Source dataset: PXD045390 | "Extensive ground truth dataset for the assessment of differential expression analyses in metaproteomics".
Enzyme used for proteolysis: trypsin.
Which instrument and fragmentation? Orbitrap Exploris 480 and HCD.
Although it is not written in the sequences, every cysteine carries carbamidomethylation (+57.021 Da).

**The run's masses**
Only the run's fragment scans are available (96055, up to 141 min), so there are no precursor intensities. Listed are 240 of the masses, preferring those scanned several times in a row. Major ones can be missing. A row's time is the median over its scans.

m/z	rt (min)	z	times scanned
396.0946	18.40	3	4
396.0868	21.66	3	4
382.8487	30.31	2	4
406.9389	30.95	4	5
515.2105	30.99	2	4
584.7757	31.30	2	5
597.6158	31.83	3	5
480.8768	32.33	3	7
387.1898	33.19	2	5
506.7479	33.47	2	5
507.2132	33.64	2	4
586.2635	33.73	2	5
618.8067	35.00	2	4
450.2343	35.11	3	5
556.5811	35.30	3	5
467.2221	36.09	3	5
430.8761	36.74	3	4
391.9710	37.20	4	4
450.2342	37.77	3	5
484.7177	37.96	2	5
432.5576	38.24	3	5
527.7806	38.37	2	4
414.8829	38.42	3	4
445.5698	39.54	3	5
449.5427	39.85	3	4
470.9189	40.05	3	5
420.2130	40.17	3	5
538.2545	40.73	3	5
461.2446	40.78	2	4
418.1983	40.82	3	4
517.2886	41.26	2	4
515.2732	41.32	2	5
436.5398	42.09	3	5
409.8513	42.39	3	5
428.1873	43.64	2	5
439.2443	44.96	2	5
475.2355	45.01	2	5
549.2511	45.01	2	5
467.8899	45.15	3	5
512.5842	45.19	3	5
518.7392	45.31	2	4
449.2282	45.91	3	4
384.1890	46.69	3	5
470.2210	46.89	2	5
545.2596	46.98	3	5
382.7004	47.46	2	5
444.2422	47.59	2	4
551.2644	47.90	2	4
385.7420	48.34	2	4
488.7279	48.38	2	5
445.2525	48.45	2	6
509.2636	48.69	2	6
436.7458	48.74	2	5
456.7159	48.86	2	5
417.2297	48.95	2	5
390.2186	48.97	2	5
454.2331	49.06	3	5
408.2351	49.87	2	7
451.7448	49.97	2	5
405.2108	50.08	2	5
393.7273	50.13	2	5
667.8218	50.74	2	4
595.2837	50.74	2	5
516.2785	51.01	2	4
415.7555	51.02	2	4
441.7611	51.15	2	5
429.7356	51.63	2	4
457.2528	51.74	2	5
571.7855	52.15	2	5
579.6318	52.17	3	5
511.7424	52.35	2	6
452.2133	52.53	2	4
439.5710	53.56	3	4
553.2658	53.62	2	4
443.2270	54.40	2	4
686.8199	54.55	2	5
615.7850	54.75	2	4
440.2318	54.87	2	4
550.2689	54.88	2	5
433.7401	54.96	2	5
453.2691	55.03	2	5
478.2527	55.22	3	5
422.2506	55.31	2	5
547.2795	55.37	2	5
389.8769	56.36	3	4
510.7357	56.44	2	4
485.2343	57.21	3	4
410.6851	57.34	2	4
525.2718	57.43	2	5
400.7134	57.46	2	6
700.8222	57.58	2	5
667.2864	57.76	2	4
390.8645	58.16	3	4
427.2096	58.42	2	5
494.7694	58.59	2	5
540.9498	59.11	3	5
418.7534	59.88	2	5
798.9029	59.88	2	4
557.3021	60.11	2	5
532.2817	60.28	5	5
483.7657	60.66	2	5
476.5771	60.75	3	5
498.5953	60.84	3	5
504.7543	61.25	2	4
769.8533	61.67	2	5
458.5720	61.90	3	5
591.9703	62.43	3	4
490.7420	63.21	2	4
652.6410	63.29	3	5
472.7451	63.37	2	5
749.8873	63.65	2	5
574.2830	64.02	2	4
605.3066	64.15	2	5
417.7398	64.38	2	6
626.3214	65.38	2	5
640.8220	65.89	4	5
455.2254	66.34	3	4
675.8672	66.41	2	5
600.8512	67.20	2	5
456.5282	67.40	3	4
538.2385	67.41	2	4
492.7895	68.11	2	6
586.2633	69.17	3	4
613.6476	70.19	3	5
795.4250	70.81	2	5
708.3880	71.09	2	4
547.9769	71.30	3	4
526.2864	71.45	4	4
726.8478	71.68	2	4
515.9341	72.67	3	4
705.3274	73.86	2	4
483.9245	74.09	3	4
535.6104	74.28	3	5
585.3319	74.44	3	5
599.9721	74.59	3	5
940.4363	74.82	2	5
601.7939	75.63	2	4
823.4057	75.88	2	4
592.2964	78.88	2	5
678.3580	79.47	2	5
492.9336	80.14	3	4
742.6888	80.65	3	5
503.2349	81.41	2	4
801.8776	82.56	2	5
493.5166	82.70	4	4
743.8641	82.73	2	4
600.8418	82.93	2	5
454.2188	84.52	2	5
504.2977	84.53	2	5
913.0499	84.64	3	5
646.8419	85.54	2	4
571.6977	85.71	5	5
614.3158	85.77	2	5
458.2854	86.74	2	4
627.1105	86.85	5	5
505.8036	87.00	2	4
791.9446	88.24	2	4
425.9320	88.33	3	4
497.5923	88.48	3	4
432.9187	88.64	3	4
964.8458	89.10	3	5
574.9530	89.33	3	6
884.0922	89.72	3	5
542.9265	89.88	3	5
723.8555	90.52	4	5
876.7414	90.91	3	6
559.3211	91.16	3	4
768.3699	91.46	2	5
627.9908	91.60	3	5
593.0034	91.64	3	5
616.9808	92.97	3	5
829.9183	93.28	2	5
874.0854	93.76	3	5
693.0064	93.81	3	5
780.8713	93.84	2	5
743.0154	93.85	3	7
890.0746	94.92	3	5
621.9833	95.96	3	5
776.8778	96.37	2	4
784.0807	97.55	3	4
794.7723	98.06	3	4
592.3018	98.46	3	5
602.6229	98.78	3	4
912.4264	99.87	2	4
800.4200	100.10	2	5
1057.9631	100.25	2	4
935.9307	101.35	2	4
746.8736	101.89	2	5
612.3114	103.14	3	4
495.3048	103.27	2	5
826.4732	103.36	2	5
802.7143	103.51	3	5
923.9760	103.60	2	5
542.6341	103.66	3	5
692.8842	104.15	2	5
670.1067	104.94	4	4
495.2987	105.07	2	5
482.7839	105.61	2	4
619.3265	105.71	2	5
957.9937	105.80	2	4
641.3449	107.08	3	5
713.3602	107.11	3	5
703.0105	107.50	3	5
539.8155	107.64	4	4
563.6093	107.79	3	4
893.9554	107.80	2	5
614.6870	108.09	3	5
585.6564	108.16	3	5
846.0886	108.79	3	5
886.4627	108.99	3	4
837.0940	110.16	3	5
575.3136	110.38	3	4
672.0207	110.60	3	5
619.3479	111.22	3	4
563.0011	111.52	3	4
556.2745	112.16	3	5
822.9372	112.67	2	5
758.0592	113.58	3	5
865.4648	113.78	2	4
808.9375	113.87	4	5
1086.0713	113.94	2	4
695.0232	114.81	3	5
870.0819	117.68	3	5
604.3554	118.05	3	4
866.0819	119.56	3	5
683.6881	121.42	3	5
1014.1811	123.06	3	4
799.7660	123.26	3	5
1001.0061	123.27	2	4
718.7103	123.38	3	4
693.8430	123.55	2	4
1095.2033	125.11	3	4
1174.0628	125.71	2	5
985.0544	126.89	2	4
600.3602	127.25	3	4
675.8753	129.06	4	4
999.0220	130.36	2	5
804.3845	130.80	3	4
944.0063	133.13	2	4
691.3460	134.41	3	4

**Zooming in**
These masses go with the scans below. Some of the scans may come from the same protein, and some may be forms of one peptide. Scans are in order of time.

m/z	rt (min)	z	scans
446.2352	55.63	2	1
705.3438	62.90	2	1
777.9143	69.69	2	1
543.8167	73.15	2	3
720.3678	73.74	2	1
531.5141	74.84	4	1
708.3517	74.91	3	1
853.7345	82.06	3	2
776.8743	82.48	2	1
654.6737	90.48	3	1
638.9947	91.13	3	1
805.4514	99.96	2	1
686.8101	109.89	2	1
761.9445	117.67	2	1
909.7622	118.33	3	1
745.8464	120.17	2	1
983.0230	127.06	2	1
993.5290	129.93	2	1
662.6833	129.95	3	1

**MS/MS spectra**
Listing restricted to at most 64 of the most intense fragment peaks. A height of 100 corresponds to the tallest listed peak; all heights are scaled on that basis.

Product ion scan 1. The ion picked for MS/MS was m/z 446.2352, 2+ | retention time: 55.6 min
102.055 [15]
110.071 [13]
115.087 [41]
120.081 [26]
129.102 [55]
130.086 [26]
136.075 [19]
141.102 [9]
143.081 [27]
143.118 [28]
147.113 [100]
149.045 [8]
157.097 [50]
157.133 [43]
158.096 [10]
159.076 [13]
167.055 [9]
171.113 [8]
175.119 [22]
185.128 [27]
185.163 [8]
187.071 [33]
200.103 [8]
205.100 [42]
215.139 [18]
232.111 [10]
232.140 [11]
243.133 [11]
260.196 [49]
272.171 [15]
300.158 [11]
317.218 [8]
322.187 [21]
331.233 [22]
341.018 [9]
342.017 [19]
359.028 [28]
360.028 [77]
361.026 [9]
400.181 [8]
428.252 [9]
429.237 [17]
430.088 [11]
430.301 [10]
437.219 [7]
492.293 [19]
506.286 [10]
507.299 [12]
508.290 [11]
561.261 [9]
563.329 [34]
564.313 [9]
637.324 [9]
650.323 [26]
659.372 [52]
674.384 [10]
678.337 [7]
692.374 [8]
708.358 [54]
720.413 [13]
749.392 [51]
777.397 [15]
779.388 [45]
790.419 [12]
Hits:
- AAGEAGLFR	near certain, 99%
Identified fragments: 102.055: immonium E, 115.087: a2, 120.081: immonium F, 143.081: b2, 175.119: y1, 200.103: b3, 322.187: y2, 400.181: b5, 492.293: y4, 563.329: y5, 692.374: y6, 749.392: y7

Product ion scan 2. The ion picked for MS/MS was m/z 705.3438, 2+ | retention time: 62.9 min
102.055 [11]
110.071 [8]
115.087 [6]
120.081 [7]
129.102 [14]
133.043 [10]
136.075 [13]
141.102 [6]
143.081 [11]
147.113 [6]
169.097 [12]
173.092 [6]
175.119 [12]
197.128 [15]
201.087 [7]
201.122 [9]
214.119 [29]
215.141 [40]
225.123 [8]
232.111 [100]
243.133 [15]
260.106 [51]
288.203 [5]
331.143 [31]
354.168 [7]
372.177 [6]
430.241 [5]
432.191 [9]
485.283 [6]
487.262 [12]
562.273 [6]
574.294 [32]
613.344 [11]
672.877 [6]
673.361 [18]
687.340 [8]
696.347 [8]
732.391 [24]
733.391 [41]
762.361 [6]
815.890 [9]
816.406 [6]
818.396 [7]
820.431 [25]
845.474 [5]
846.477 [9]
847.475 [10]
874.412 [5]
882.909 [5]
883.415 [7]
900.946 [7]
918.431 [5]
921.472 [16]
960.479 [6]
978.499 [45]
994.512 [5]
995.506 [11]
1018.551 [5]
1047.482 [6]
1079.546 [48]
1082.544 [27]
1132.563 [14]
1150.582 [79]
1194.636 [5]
Hits:
- CVATGTFVSGPTGR	near certain, 99%
Identified fragments: 120.081: immonium F, 133.043: a1, 173.092: internal-AT, 175.119: y1, 232.111: a2, 260.106: b2, 331.143: b3, 430.241: y4, 432.191: b4, 487.262: y5, 574.294: y6, 673.361: y7, 820.431: y8, 921.472: y9, 978.499: y10, 1079.546: y11, 1132.563: y12-18, 1150.582: y12

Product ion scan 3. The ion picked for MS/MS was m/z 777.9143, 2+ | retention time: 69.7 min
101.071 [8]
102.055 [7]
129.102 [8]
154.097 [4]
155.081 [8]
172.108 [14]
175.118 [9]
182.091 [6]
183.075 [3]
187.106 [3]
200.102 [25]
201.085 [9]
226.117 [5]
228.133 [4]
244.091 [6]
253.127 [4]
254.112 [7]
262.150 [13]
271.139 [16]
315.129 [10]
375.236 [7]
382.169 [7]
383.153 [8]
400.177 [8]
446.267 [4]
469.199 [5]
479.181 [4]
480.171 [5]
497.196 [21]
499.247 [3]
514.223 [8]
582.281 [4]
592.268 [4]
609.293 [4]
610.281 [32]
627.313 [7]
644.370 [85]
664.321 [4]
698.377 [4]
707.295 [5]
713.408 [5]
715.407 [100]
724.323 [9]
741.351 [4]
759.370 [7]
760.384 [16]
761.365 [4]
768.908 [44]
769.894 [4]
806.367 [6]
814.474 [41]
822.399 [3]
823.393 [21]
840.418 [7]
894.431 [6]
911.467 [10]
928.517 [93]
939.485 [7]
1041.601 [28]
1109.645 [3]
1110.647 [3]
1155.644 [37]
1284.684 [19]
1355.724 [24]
Hits:
- QAAENLNVAPTAISR	near certain, 99%
Identified fragments: 101.071: a1, 102.055: immonium E, 172.108: a2, 175.118: y1, 182.091: b2-18, 183.075: b2-17, 200.102: b2, 201.085: internal-AE, 228.133: internal-NL, 244.091: internal-EN, 253.127: b3-18, 254.112: b3-17, 262.150: y2, 271.139: b3, 315.129: internal-AEN, 375.236: y3, 382.169: b4-18, 383.153: b4-17, 400.177: b4, 446.267: y4, 497.196: b5-17, 514.223: b5, 609.293: b6-18, 610.281: b6-17, 627.313: b6, 644.370: y6, 698.377: y7-17, 715.407: y7, 724.323: b7-17, 741.351: b7, 768.908: prec-18^2, 814.474: y8, 822.399: b8-18, 823.393: b8-17, 840.418: b8, 894.431: b9-17, 928.517: y9, 1041.601: y10, 1155.644: y11, 1284.684: y12, 1355.724: y13

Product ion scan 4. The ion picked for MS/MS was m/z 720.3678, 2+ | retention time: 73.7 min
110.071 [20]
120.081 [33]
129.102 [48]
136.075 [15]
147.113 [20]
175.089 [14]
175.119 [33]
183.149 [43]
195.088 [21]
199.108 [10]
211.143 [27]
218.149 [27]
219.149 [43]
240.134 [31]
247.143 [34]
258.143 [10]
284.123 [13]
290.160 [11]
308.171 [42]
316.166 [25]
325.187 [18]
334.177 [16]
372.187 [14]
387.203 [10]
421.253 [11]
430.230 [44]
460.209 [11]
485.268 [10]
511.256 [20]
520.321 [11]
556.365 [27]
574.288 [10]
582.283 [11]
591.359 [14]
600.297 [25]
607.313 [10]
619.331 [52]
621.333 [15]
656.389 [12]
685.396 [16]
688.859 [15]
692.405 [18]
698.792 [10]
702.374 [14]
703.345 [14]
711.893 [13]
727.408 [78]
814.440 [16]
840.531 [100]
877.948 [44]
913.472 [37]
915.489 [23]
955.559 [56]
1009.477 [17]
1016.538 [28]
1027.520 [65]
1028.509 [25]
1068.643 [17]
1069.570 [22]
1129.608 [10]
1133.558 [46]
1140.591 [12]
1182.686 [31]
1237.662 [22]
Hits:
- AMPINGEPADVVAR	very likely, 90%
Identified fragments: 175.089: a2, 175.119: y1, 619.331: y12^2, 727.408: y7, 913.472: y9, 1027.520: y10, 1140.591: y11, 1237.662: y12
Likely co-fragmented peptide: EKNIDPAILVTAR (2+), giving 258.143: b2, 372.187: b3, 485.268: b4, 600.297: b5, 840.531: y8, 955.559: y9, 1068.643: y10, 1182.686: y11

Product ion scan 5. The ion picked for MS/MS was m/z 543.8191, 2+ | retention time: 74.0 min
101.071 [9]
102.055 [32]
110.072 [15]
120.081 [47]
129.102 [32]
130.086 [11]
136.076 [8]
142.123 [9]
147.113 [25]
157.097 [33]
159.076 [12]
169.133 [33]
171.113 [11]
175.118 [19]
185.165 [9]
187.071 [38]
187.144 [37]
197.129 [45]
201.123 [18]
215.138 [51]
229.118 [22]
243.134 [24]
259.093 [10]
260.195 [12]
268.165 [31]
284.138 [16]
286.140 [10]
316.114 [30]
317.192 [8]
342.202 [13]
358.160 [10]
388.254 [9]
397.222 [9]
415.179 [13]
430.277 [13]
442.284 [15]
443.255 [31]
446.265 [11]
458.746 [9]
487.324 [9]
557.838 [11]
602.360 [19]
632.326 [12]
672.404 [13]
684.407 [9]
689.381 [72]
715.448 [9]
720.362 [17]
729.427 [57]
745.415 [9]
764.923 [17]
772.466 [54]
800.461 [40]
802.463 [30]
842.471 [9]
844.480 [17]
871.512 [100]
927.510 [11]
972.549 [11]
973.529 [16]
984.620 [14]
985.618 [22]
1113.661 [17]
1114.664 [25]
Hits:
- LTAAGELLAAR picked at isotope +1	near certain, 99%
Identified fragments: 102.055: immonium E, 175.118: y1, 187.144: a2, 197.129: b2-18, 215.138: b2, 268.165: b3-18, 317.192: y3, 430.277: y4, 672.404: y6, 729.427: y7, 800.461: y8, 871.512: y9, 972.549: y10

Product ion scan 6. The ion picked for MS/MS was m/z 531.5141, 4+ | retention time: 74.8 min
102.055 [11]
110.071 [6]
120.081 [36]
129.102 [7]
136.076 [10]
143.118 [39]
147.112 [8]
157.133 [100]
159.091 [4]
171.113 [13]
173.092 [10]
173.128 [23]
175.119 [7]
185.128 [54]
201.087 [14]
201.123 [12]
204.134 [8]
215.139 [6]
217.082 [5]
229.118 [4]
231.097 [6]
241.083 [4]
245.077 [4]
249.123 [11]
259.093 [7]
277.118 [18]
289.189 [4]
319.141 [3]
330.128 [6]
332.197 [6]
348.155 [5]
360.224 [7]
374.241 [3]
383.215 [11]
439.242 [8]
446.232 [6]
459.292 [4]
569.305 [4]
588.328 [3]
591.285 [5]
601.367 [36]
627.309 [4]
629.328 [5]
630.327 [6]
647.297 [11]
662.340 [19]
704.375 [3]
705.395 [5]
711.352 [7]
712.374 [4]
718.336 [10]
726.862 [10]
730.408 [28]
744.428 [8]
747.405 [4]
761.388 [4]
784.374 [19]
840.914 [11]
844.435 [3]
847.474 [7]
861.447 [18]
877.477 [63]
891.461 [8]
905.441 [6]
Hits:
- LAEELDEGELREQLDHAR	near certain, 99%
Identified fragments: 102.055: immonium E, 110.071: immonium H, 157.133: a2, 175.119: y1, 185.128: b2, 330.128: internal-AEE, 383.215: y3, 569.305: y9^2, 662.340: y11^2, 726.862: y12^2, 784.374: y13^2, 840.914: y14^2, 905.441: y15^2

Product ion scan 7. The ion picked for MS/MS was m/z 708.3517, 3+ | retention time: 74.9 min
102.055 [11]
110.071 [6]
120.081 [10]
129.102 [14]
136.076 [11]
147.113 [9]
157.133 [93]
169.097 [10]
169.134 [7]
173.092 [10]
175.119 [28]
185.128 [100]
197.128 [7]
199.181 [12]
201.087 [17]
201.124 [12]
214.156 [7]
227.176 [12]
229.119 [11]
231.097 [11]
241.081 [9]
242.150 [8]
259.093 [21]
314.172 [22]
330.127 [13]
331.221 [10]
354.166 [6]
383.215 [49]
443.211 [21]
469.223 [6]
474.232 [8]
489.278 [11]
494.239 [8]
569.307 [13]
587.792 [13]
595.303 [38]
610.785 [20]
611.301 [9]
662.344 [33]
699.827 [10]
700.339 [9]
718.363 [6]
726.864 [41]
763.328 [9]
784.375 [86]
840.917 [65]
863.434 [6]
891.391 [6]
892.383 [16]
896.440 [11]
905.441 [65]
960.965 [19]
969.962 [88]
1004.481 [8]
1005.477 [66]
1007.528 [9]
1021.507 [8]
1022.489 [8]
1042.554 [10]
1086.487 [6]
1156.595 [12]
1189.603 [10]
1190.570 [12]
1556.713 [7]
The same neutral mass as scan 6, at another charge and at about the same time. Recurring here: scan 6's y1, y3, y9^2, y11^2, y12^2, y13^2, y14^2 and y15^2.
Hits:
- LAEELDEGELREQLDHAR	near certain, 99%
Identified fragments: 102.055: immonium E, 110.071: immonium H, 157.133: a2, 173.092: internal-AE-28, 175.119: y1, 185.128: b2, 201.087: internal-AE, 201.124: internal-LD-28, 214.156: internal-QL-28, 229.119: internal-LD, 231.097: internal-EE-28, 241.081: internal-EE-18, 242.150: internal-QL, 259.093: internal-EE, 314.172: b3, 383.215: y3, 443.211: b4, 494.239: internal-QLDH, 569.307: y9^2, 662.344: y11^2, 726.864: y12^2, 784.375: y13^2, 840.917: y14^2, 896.440: y15-18^2, 905.441: y15^2, 960.965: y16-18^2, 969.962: y16^2, 1005.477: y17^2

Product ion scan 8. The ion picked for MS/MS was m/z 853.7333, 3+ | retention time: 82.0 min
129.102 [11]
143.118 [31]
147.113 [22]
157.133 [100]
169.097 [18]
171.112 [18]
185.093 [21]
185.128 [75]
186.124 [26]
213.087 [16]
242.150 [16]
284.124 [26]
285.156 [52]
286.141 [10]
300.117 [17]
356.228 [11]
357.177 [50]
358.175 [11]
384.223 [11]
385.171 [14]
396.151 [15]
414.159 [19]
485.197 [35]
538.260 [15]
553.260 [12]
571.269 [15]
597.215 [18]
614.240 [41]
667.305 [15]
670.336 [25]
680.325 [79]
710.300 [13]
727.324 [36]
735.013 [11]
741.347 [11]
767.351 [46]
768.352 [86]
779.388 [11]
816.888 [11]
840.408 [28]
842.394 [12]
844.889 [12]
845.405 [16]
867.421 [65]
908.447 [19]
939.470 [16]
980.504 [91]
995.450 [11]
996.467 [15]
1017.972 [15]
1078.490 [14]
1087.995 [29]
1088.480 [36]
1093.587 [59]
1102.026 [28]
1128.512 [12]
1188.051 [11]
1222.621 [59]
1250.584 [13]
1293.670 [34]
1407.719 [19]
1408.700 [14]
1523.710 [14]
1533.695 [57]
Hits:
- ALGDPADTSVVPGNHDAYVPGSYEK	very likely, 90%
Identified fragments: 129.102: y1-18, 147.113: y1, 157.133: a2, 185.128: b2, 242.150: b3, 284.124: internal-DPA, 286.141: internal-LGD, 357.177: b4, 385.171: internal-PADT, 571.269: internal-PADTSV, 680.325: y6, 741.347: b8, 767.351: y14^2, 779.388: y7, 816.888: y15^2, 996.467: y9-17, 1017.972: y19^2, 1102.026: y21^2, 1128.512: y10, 1188.051: y23^2, 1533.695: y14
Likely co-fragmented peptide: DPSNAEILVTENGGYK (2+), giving 213.087: b2, 300.117: b3, 414.159: b4, 485.197: b5, 538.260: y5, 614.240: b6, 667.305: y6, 727.324: b7, 768.352: y7, 840.408: b8, 867.421: y8, 980.504: y9, 1093.587: y10, 1293.670: y12, 1407.719: y13

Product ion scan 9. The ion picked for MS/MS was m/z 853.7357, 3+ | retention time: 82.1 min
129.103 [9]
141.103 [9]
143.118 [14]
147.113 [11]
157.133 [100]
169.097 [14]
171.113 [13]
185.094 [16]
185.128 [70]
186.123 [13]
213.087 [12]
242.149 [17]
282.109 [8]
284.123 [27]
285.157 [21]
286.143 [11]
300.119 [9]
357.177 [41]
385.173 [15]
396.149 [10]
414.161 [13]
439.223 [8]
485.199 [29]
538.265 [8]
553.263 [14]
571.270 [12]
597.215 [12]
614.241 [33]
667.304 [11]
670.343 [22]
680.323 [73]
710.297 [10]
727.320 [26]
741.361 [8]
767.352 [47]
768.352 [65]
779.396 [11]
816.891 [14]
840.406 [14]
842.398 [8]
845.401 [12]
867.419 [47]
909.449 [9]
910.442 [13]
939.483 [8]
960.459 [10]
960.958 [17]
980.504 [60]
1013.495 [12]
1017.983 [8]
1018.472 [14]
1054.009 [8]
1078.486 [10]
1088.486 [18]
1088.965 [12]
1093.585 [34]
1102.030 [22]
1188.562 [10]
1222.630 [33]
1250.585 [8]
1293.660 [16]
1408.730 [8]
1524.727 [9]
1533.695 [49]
The same precursor as scan 8 and at about the same time. Recurring here: that scan's y1, y6, y7, y14, y14^2, y15^2, y19^2 and y21^2.
Hits:
- ALGDPADTSVVPGNHDAYVPGSYEK	near certain, 99%
Identified fragments: 129.103: y1-18, 147.113: y1, 157.133: a2, 185.128: b2, 242.149: b3, 284.123: internal-DPA, 286.143: internal-LGD, 357.177: b4, 385.173: internal-PADT, 439.223: y3, 571.270: internal-PADTSV, 680.323: y6, 767.352: y14^2, 779.396: y7, 816.891: y15^2, 960.459: y18^2, 960.958: y18^2 iso1, 1013.495: y9, 1017.983: y19^2, 1102.030: y21^2, 1533.695: y14
Likely co-fragmented peptide: DPSNAEILVTENGGYK (2+), giving 213.087: b2, 300.119: b3, 414.161: b4, 485.199: b5, 538.265: y5, 614.241: b6, 667.304: y6, 768.352: y7, 840.406: b8, 867.419: y8, 939.483: b9, 980.504: y9, 1093.585: y10, 1222.630: y11

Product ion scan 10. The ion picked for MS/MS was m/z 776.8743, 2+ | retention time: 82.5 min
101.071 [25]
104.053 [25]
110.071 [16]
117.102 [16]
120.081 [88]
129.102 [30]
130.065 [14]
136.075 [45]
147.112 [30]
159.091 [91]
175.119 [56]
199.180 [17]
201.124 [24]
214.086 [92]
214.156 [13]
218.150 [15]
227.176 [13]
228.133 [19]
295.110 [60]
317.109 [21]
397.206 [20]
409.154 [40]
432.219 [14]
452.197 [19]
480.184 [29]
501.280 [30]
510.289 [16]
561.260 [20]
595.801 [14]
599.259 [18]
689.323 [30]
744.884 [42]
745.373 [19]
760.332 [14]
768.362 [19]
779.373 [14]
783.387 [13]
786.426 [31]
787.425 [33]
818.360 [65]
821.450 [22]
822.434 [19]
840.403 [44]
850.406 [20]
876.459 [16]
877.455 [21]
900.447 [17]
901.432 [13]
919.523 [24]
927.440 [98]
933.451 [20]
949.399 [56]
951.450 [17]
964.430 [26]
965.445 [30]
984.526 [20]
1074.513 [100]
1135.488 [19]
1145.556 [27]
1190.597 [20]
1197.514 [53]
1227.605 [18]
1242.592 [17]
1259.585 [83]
Hits: unknown

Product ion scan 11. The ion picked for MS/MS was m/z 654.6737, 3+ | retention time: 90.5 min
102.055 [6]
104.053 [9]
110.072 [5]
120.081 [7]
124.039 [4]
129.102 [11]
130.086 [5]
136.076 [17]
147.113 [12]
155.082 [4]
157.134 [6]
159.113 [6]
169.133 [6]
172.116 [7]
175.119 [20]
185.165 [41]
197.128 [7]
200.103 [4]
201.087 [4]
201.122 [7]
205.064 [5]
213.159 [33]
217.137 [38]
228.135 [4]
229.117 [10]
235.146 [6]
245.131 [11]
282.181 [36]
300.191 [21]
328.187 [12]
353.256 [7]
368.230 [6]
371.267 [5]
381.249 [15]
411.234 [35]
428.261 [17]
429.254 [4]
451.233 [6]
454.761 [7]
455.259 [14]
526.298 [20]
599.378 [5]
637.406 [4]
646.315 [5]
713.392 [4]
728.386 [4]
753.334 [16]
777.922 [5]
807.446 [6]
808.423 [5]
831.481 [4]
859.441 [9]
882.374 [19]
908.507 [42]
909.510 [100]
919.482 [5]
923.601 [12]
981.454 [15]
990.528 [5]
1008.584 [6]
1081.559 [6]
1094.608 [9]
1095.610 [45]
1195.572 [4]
Hits:
- MIYVDADACPVKPEILK	very likely, 90%
Identified fragments: 102.055: immonium E, 104.053: immonium M, 129.102: y1-18, 130.086: y1-17, 136.076: immonium Y, 147.113: y1, 217.137: a2, 245.131: b2, 300.191: y5^2, 599.378: y5, 728.386: y13^2, 777.922: y14^2, 859.441: y15^2, 923.601: y8

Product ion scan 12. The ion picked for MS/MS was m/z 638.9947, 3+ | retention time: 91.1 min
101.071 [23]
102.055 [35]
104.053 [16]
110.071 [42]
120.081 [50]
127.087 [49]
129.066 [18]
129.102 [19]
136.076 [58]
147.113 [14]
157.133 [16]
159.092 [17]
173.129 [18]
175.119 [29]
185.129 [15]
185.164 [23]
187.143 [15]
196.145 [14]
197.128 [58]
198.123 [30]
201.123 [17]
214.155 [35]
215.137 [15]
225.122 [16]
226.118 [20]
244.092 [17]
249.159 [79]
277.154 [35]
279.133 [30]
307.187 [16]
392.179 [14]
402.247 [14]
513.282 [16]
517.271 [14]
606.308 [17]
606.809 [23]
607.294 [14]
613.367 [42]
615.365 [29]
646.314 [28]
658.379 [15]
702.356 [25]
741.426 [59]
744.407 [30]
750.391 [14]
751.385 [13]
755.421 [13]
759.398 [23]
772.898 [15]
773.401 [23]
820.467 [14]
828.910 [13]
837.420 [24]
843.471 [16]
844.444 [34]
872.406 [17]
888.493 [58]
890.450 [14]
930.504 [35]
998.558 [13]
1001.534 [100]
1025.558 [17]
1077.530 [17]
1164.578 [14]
Hits:
- QIENLEYHFGAPLVER	very likely, 90%
Identified fragments: 101.071: a1, 102.055: immonium E, 110.071: immonium H, 120.081: immonium F, 136.076: immonium Y, 175.119: y1, 214.155: a2, 225.122: b2-17, 226.118: internal-GAP, 307.187: y5^2, 513.282: y9^2, 607.294: b10-18^2, 613.367: y5, 741.426: y7, 772.898: y13^2, 773.401: y13^2 iso1, 828.910: y14-17^2, 837.420: y14^2, 872.406: b7-18, 888.493: y8, 1025.558: y9
Likely co-fragmented peptide: LYASVEPMVLR (2+), giving 277.154: b2, 615.365: y5, 744.407: y6, 843.471: y7, 930.504: y8

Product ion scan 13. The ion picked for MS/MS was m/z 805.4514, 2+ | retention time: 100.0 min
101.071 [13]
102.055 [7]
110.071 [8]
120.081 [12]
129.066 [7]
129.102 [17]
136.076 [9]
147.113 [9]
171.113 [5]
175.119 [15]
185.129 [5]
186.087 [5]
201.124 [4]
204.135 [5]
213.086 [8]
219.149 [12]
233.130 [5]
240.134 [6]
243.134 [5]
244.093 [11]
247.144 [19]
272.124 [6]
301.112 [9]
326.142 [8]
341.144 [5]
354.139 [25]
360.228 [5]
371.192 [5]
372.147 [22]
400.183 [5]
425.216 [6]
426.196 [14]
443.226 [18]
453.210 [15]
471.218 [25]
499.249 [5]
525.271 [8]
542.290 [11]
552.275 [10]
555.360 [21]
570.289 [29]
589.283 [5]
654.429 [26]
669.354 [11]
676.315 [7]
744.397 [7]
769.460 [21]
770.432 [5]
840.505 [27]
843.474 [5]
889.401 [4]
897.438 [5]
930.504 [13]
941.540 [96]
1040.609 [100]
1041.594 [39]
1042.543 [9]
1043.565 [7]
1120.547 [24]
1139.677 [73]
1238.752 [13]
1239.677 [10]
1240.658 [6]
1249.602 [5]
Hits:
- AGAGDVVVTADVPLAVR	near certain, 99%
Identified fragments: 101.071: a2, 129.066: b2, 171.113: internal-AV, 175.119: y1, 185.129: internal-LA, 186.087: internal-GAG, 201.124: internal-VT, 244.093: internal-AGD, 272.124: internal-GDV, 301.112: internal-GAGD, 354.139: b5-18, 371.192: internal-GDVV, 372.147: b5, 443.226: a6, 453.210: b6-18, 471.218: b6, 542.290: a7, 552.275: b7-18, 555.360: y5, 570.289: b7, 654.429: y6, 669.354: b8, 769.460: y7, 941.540: y9, 1040.609: y10, 1139.677: y11, 1238.752: y12
Likely co-fragmented peptide: VFLEPYALSPDTEK (2+), giving 147.113: y1, 247.144: b2, 360.228: b3, 589.283: y5, 676.315: y6, 1120.547: y10

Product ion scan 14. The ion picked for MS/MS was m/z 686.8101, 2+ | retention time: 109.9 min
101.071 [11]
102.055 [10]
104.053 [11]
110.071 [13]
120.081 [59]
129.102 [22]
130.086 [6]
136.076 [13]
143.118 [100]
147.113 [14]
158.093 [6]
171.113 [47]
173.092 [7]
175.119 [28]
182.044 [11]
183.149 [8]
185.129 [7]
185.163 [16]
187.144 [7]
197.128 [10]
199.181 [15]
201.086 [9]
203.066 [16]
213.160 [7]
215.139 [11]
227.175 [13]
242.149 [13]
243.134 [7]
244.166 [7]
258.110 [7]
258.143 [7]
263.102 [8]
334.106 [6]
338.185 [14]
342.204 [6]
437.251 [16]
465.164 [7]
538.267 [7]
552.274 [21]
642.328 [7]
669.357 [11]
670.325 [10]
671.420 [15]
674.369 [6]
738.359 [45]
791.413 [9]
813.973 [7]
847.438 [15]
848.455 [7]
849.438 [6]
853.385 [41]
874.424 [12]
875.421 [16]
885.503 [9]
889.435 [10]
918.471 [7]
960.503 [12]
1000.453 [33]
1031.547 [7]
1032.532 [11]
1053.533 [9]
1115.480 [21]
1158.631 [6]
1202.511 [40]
Hits:
- GLSDFDWDVYR	near certain, 99%
Identified fragments: 120.081: immonium F, 136.076: immonium Y, 143.118: a2, 158.093: y1-17, 171.113: b2, 175.119: y1, 203.066: internal-SD, 258.143: b3, 263.102: internal-DF, 338.185: y2, 437.251: y3, 465.164: internal-SDFD, 552.274: y4, 738.359: y5, 853.385: y6, 1000.453: y7, 1115.480: y8, 1202.511: y9

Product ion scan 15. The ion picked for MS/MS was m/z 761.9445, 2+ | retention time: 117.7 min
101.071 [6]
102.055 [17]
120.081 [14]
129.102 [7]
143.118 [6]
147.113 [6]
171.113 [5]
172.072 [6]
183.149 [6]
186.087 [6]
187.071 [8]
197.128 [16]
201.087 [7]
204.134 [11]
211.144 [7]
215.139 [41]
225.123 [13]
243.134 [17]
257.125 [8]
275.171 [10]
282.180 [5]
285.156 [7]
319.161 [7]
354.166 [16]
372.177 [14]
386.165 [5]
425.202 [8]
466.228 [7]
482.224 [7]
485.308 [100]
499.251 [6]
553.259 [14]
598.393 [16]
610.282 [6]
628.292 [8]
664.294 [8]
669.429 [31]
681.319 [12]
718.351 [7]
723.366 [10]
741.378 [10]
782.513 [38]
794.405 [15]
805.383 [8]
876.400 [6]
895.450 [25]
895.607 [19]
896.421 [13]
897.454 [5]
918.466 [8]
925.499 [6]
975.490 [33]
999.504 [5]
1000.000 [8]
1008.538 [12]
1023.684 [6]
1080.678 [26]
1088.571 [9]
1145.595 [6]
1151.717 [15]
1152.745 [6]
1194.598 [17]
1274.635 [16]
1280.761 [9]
Hits:
- EIEAGQLLAIPLAGK	near certain, 99%
Identified fragments: 101.071: immonium Q, 102.055: a1, 129.102: y1-18, 147.113: y1, 183.149: internal-IP-28, 186.087: internal-GQ, 201.087: internal-EA, 204.134: y2, 211.144: internal-IP, 215.139: a2, 225.123: b2-18, 243.134: b2, 257.125: internal-AGQ, 275.171: y3, 282.180: internal-AIP, 354.166: b3-18, 372.177: b3, 386.165: internal-EAGQ, 425.202: b4-18, 482.224: b5-18, 485.308: y5, 598.393: y6, 610.282: b6-18, 628.292: b6, 669.429: y7, 723.366: b7-18, 741.378: b7, 782.513: y8, 925.499: b9, 1080.678: y11, 1151.717: y12, 1280.761: y13
Likely co-fragmented peptide: FREGLDSLGLGEITLQSFGDK (3+), giving 319.161: y3, 466.228: y4, 553.259: y5, 681.319: y6, 718.351: b6, 794.405: y7, 805.383: b7, 895.450: y8, 918.466: b8, 975.490: b9, 1008.538: y9, 1088.571: b10, 1145.595: b11, 1194.598: y11, 1274.635: b12

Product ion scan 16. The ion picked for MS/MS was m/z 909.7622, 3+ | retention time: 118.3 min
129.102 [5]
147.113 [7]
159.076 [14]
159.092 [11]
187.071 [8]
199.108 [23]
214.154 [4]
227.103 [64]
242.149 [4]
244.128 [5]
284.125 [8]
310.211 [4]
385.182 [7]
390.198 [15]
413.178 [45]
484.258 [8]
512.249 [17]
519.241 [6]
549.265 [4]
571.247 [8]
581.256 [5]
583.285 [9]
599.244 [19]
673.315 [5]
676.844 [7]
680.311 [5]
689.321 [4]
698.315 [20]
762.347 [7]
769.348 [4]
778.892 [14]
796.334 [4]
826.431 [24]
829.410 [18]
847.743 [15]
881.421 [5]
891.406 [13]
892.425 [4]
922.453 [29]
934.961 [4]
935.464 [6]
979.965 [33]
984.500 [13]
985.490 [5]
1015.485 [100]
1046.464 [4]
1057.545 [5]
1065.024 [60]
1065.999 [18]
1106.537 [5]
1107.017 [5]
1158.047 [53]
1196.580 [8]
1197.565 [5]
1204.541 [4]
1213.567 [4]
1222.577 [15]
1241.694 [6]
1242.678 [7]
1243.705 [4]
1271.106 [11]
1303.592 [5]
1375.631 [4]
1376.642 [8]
Hits:
- DAPEWVADWTGFRPDSAPPIEGGEK	near certain, 99%
Identified fragments: 129.102: y1-18, 147.113: y1, 159.076: a2, 159.092: immonium W, 187.071: b2, 199.108: internal-PE-28, 227.103: internal-PE, 284.125: b3, 390.198: y4, 512.249: internal-PEWV, 519.241: y5, 571.247: a5, 583.285: internal-PEWVA, 599.244: b5, 676.844: y13^2, 698.315: b6, 769.348: b7, 778.892: y15^2, 826.431: y8, 829.410: y16^2, 847.743: y23^3, 922.453: y17^2, 979.965: y18^2, 984.500: y10, 1015.485: y19^2, 1065.024: y20^2, 1158.047: y21^2, 1196.580: y12, 1213.567: y22-18^2, 1222.577: y22^2, 1271.106: y23^2

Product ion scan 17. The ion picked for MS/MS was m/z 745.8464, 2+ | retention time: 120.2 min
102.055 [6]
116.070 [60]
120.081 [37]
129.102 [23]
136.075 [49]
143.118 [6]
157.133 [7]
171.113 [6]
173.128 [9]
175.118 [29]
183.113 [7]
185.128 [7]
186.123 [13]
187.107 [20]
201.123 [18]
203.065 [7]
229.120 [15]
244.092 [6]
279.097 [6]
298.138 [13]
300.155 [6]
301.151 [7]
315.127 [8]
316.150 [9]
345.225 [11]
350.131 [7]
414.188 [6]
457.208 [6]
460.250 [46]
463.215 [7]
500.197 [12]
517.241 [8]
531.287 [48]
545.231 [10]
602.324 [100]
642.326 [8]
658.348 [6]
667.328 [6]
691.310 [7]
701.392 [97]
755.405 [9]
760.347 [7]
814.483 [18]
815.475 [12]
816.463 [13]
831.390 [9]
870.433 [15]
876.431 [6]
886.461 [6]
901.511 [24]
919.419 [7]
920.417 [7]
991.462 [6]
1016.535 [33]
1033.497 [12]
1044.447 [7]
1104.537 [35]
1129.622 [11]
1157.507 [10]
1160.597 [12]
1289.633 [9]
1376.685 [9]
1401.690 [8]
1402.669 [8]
Hits:
- AGDAVMPESADIFAP	very likely, 85%
- another sequence or form	long shot, 15%
Identified fragments: 102.055: immonium E, 116.070: y1, 120.081: immonium F, 187.107: y2, 244.092: b3, 315.127: b4, 517.241: a6, 545.231: b6, 831.390: y8-18, 1044.447: b11, 1157.507: b12
Likely co-fragmented peptide: IDGKPMIDYALDSLVAAGVER (3+), giving 175.118: y1, 229.120: b2, 460.250: y4, 531.287: y5, 602.324: y6, 642.326: b6, 701.392: y7, 755.405: b7, 870.433: b8, 901.511: y9, 1016.535: y10, 1033.497: b9, 1104.537: b10, 1129.622: y11

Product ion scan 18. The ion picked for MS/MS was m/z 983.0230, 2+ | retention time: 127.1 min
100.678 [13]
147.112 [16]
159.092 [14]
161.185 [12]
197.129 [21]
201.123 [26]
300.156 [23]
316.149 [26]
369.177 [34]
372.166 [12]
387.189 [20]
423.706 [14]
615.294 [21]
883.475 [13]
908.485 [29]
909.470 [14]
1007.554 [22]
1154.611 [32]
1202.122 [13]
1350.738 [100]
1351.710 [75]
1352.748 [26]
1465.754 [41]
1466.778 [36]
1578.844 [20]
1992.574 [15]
Hits:
- EGLSLDPVFVTSSLEMLK	very likely, 90%
Identified fragments: 147.112: y1, 197.129: internal-PV, 201.123: internal-LS, 300.156: b3, 316.149: internal-SLD, 369.177: b4-18, 387.189: b4, 615.294: b6, 908.485: y8, 1007.554: y9, 1154.611: y10, 1350.738: y12, 1465.754: y13, 1578.844: y14

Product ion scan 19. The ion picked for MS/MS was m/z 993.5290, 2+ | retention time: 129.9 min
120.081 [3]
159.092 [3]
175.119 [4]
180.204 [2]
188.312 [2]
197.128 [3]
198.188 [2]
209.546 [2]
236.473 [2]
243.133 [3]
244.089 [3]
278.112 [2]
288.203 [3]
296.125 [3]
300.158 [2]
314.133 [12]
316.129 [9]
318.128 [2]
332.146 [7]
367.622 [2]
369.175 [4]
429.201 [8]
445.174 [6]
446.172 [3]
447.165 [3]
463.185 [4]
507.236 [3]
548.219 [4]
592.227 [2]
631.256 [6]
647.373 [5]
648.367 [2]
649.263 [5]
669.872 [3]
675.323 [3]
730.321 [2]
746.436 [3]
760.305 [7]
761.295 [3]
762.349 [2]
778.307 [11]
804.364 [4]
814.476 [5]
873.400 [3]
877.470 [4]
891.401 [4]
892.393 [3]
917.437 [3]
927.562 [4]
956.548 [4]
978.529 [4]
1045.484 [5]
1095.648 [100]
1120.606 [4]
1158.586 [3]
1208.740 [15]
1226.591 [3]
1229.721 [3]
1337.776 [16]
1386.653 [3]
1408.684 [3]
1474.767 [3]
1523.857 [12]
Hits:
- ETTMWEIPALAIVNELR	very likely, 90%
Identified fragments: 159.092: immonium W, 175.119: y1, 243.133: internal-EI, 288.203: y2, 314.133: b3-18, 316.129: internal-WE, 318.128: internal-MW, 332.146: b3, 445.174: b4-18, 463.185: b4, 548.219: internal-TMWE, 631.256: b5-18, 649.263: b5, 778.307: b6, 814.476: y7, 927.562: y8, 1095.648: y10, 1208.740: y11, 1337.776: y12, 1523.857: y13

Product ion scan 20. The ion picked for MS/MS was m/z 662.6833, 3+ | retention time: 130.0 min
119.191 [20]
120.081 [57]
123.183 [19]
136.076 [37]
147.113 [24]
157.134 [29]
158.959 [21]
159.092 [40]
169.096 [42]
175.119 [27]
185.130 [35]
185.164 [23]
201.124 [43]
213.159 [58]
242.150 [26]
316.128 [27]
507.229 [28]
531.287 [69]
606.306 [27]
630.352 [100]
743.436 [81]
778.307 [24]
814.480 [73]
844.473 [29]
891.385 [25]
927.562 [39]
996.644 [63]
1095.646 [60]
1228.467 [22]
The same neutral mass as scan 19, in a different charge state and at about the same time. Recurring here: scan 19's b6, y1, y7, y8 and y10.
Hits:
- ETTMWEIPALAIVNELR	near certain, 99%
Identified fragments: 157.134: internal-AL-28, 159.092: immonium W, 169.096: internal-PA, 175.119: y1, 185.130: internal-AL, 185.164: internal-IV-28, 213.159: internal-IV, 316.128: internal-WE, 531.287: y4, 630.352: y5, 743.436: y6, 778.307: b6, 814.480: y7, 891.385: b7, 927.562: y8, 1095.646: y10

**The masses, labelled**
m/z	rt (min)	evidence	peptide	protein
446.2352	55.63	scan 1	AAGEAGLFR	Phosphoesterase (Q1MDI2)
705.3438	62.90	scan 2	CVATGTFVSGPTGR	UPF0178 protein RL2560 (Q1MG75)
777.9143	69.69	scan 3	QAAENLNVAPTAISR	HTH-type transcriptional regulator TtuA (Q1MMT4)
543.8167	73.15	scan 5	LTAAGELLAAR picked at isotope +1	HTH-type transcriptional regulator TtuA (Q1MMT4)
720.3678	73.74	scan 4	AMPINGEPADVVAR	Haloalkane dehalogenase (Q1M5K0)
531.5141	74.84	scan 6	LAEELDEGELREQLDHAR	pncB
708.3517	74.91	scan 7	LAEELDEGELREQLDHAR	pncB
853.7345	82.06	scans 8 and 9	ALGDPADTSVVPGNHDAYVPGSYEK	Phosphoesterase (Q1MDI2)
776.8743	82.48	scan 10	no label	-
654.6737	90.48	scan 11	MIYVDADACPVKPEILK	UPF0178 protein RL2560 (Q1MG75)
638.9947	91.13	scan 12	QIENLEYHFGAPLVER	HTH-type transcriptional regulator TtuA (Q1MMT4)
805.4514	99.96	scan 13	AGAGDVVVTADVPLAVR	UPF0178 protein RL2560 (Q1MG75)
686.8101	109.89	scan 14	GLSDFDWDVYR	Haloalkane dehalogenase (Q1M5K0)
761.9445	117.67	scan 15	EIEAGQLLAIPLAGK	HTH-type transcriptional regulator TtuA (Q1MMT4)
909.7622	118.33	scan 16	DAPEWVADWTGFRPDSAPPIEGGEK	pncB
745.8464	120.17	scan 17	AGDAVMPESADIFAP	Phosphoesterase (Q1MDI2)
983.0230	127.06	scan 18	EGLSLDPVFVTSSLEMLK	HTH-type transcriptional regulator TtuA (Q1MMT4)
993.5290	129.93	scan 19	ETTMWEIPALAIVNELR	pncB
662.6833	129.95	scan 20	ETTMWEIPALAIVNELR	pncB

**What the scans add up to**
- Scans 1, 8, 9 and 17: 3 peptides of Phosphoesterase (RL3507, Q1MDI2, Rhizobium johnstonii). These scans cover residues 96-120, 188-196 and 298-312 of its 312 residues.
- Scans 2, 11 and 13: 3 peptides of UPF0178 protein RL2560 (RL2560, Q1MG75, Rhizobium johnstonii). These scans cover residues 1-17 and 62-92 of its 155 residues.
- Scans 3, 5, 12, 15 and 18: 5 peptides of HTH-type transcriptional regulator TtuA (RL0229, Q1MMT4, Rhizobium johnstonii). These scans cover residues 20-50, 57-67, 211-228 and 248-262 of its 306 residues.
- Scans 4 and 14: 2 peptides of Haloalkane dehalogenase (pRL110536, Q1M5K0, Rhizobium johnstonii). These scans cover residues 166-176 and 194-207 of its 296 residues.
- Scans 6, 7, 16, 19 and 20: 3 peptides of Nicotinate phosphoribosyltransferase (pncB, Q1MMX2, Rhizobium johnstonii). These scans cover residues 60-77, 136-152 and 293-317 of its 434 residues.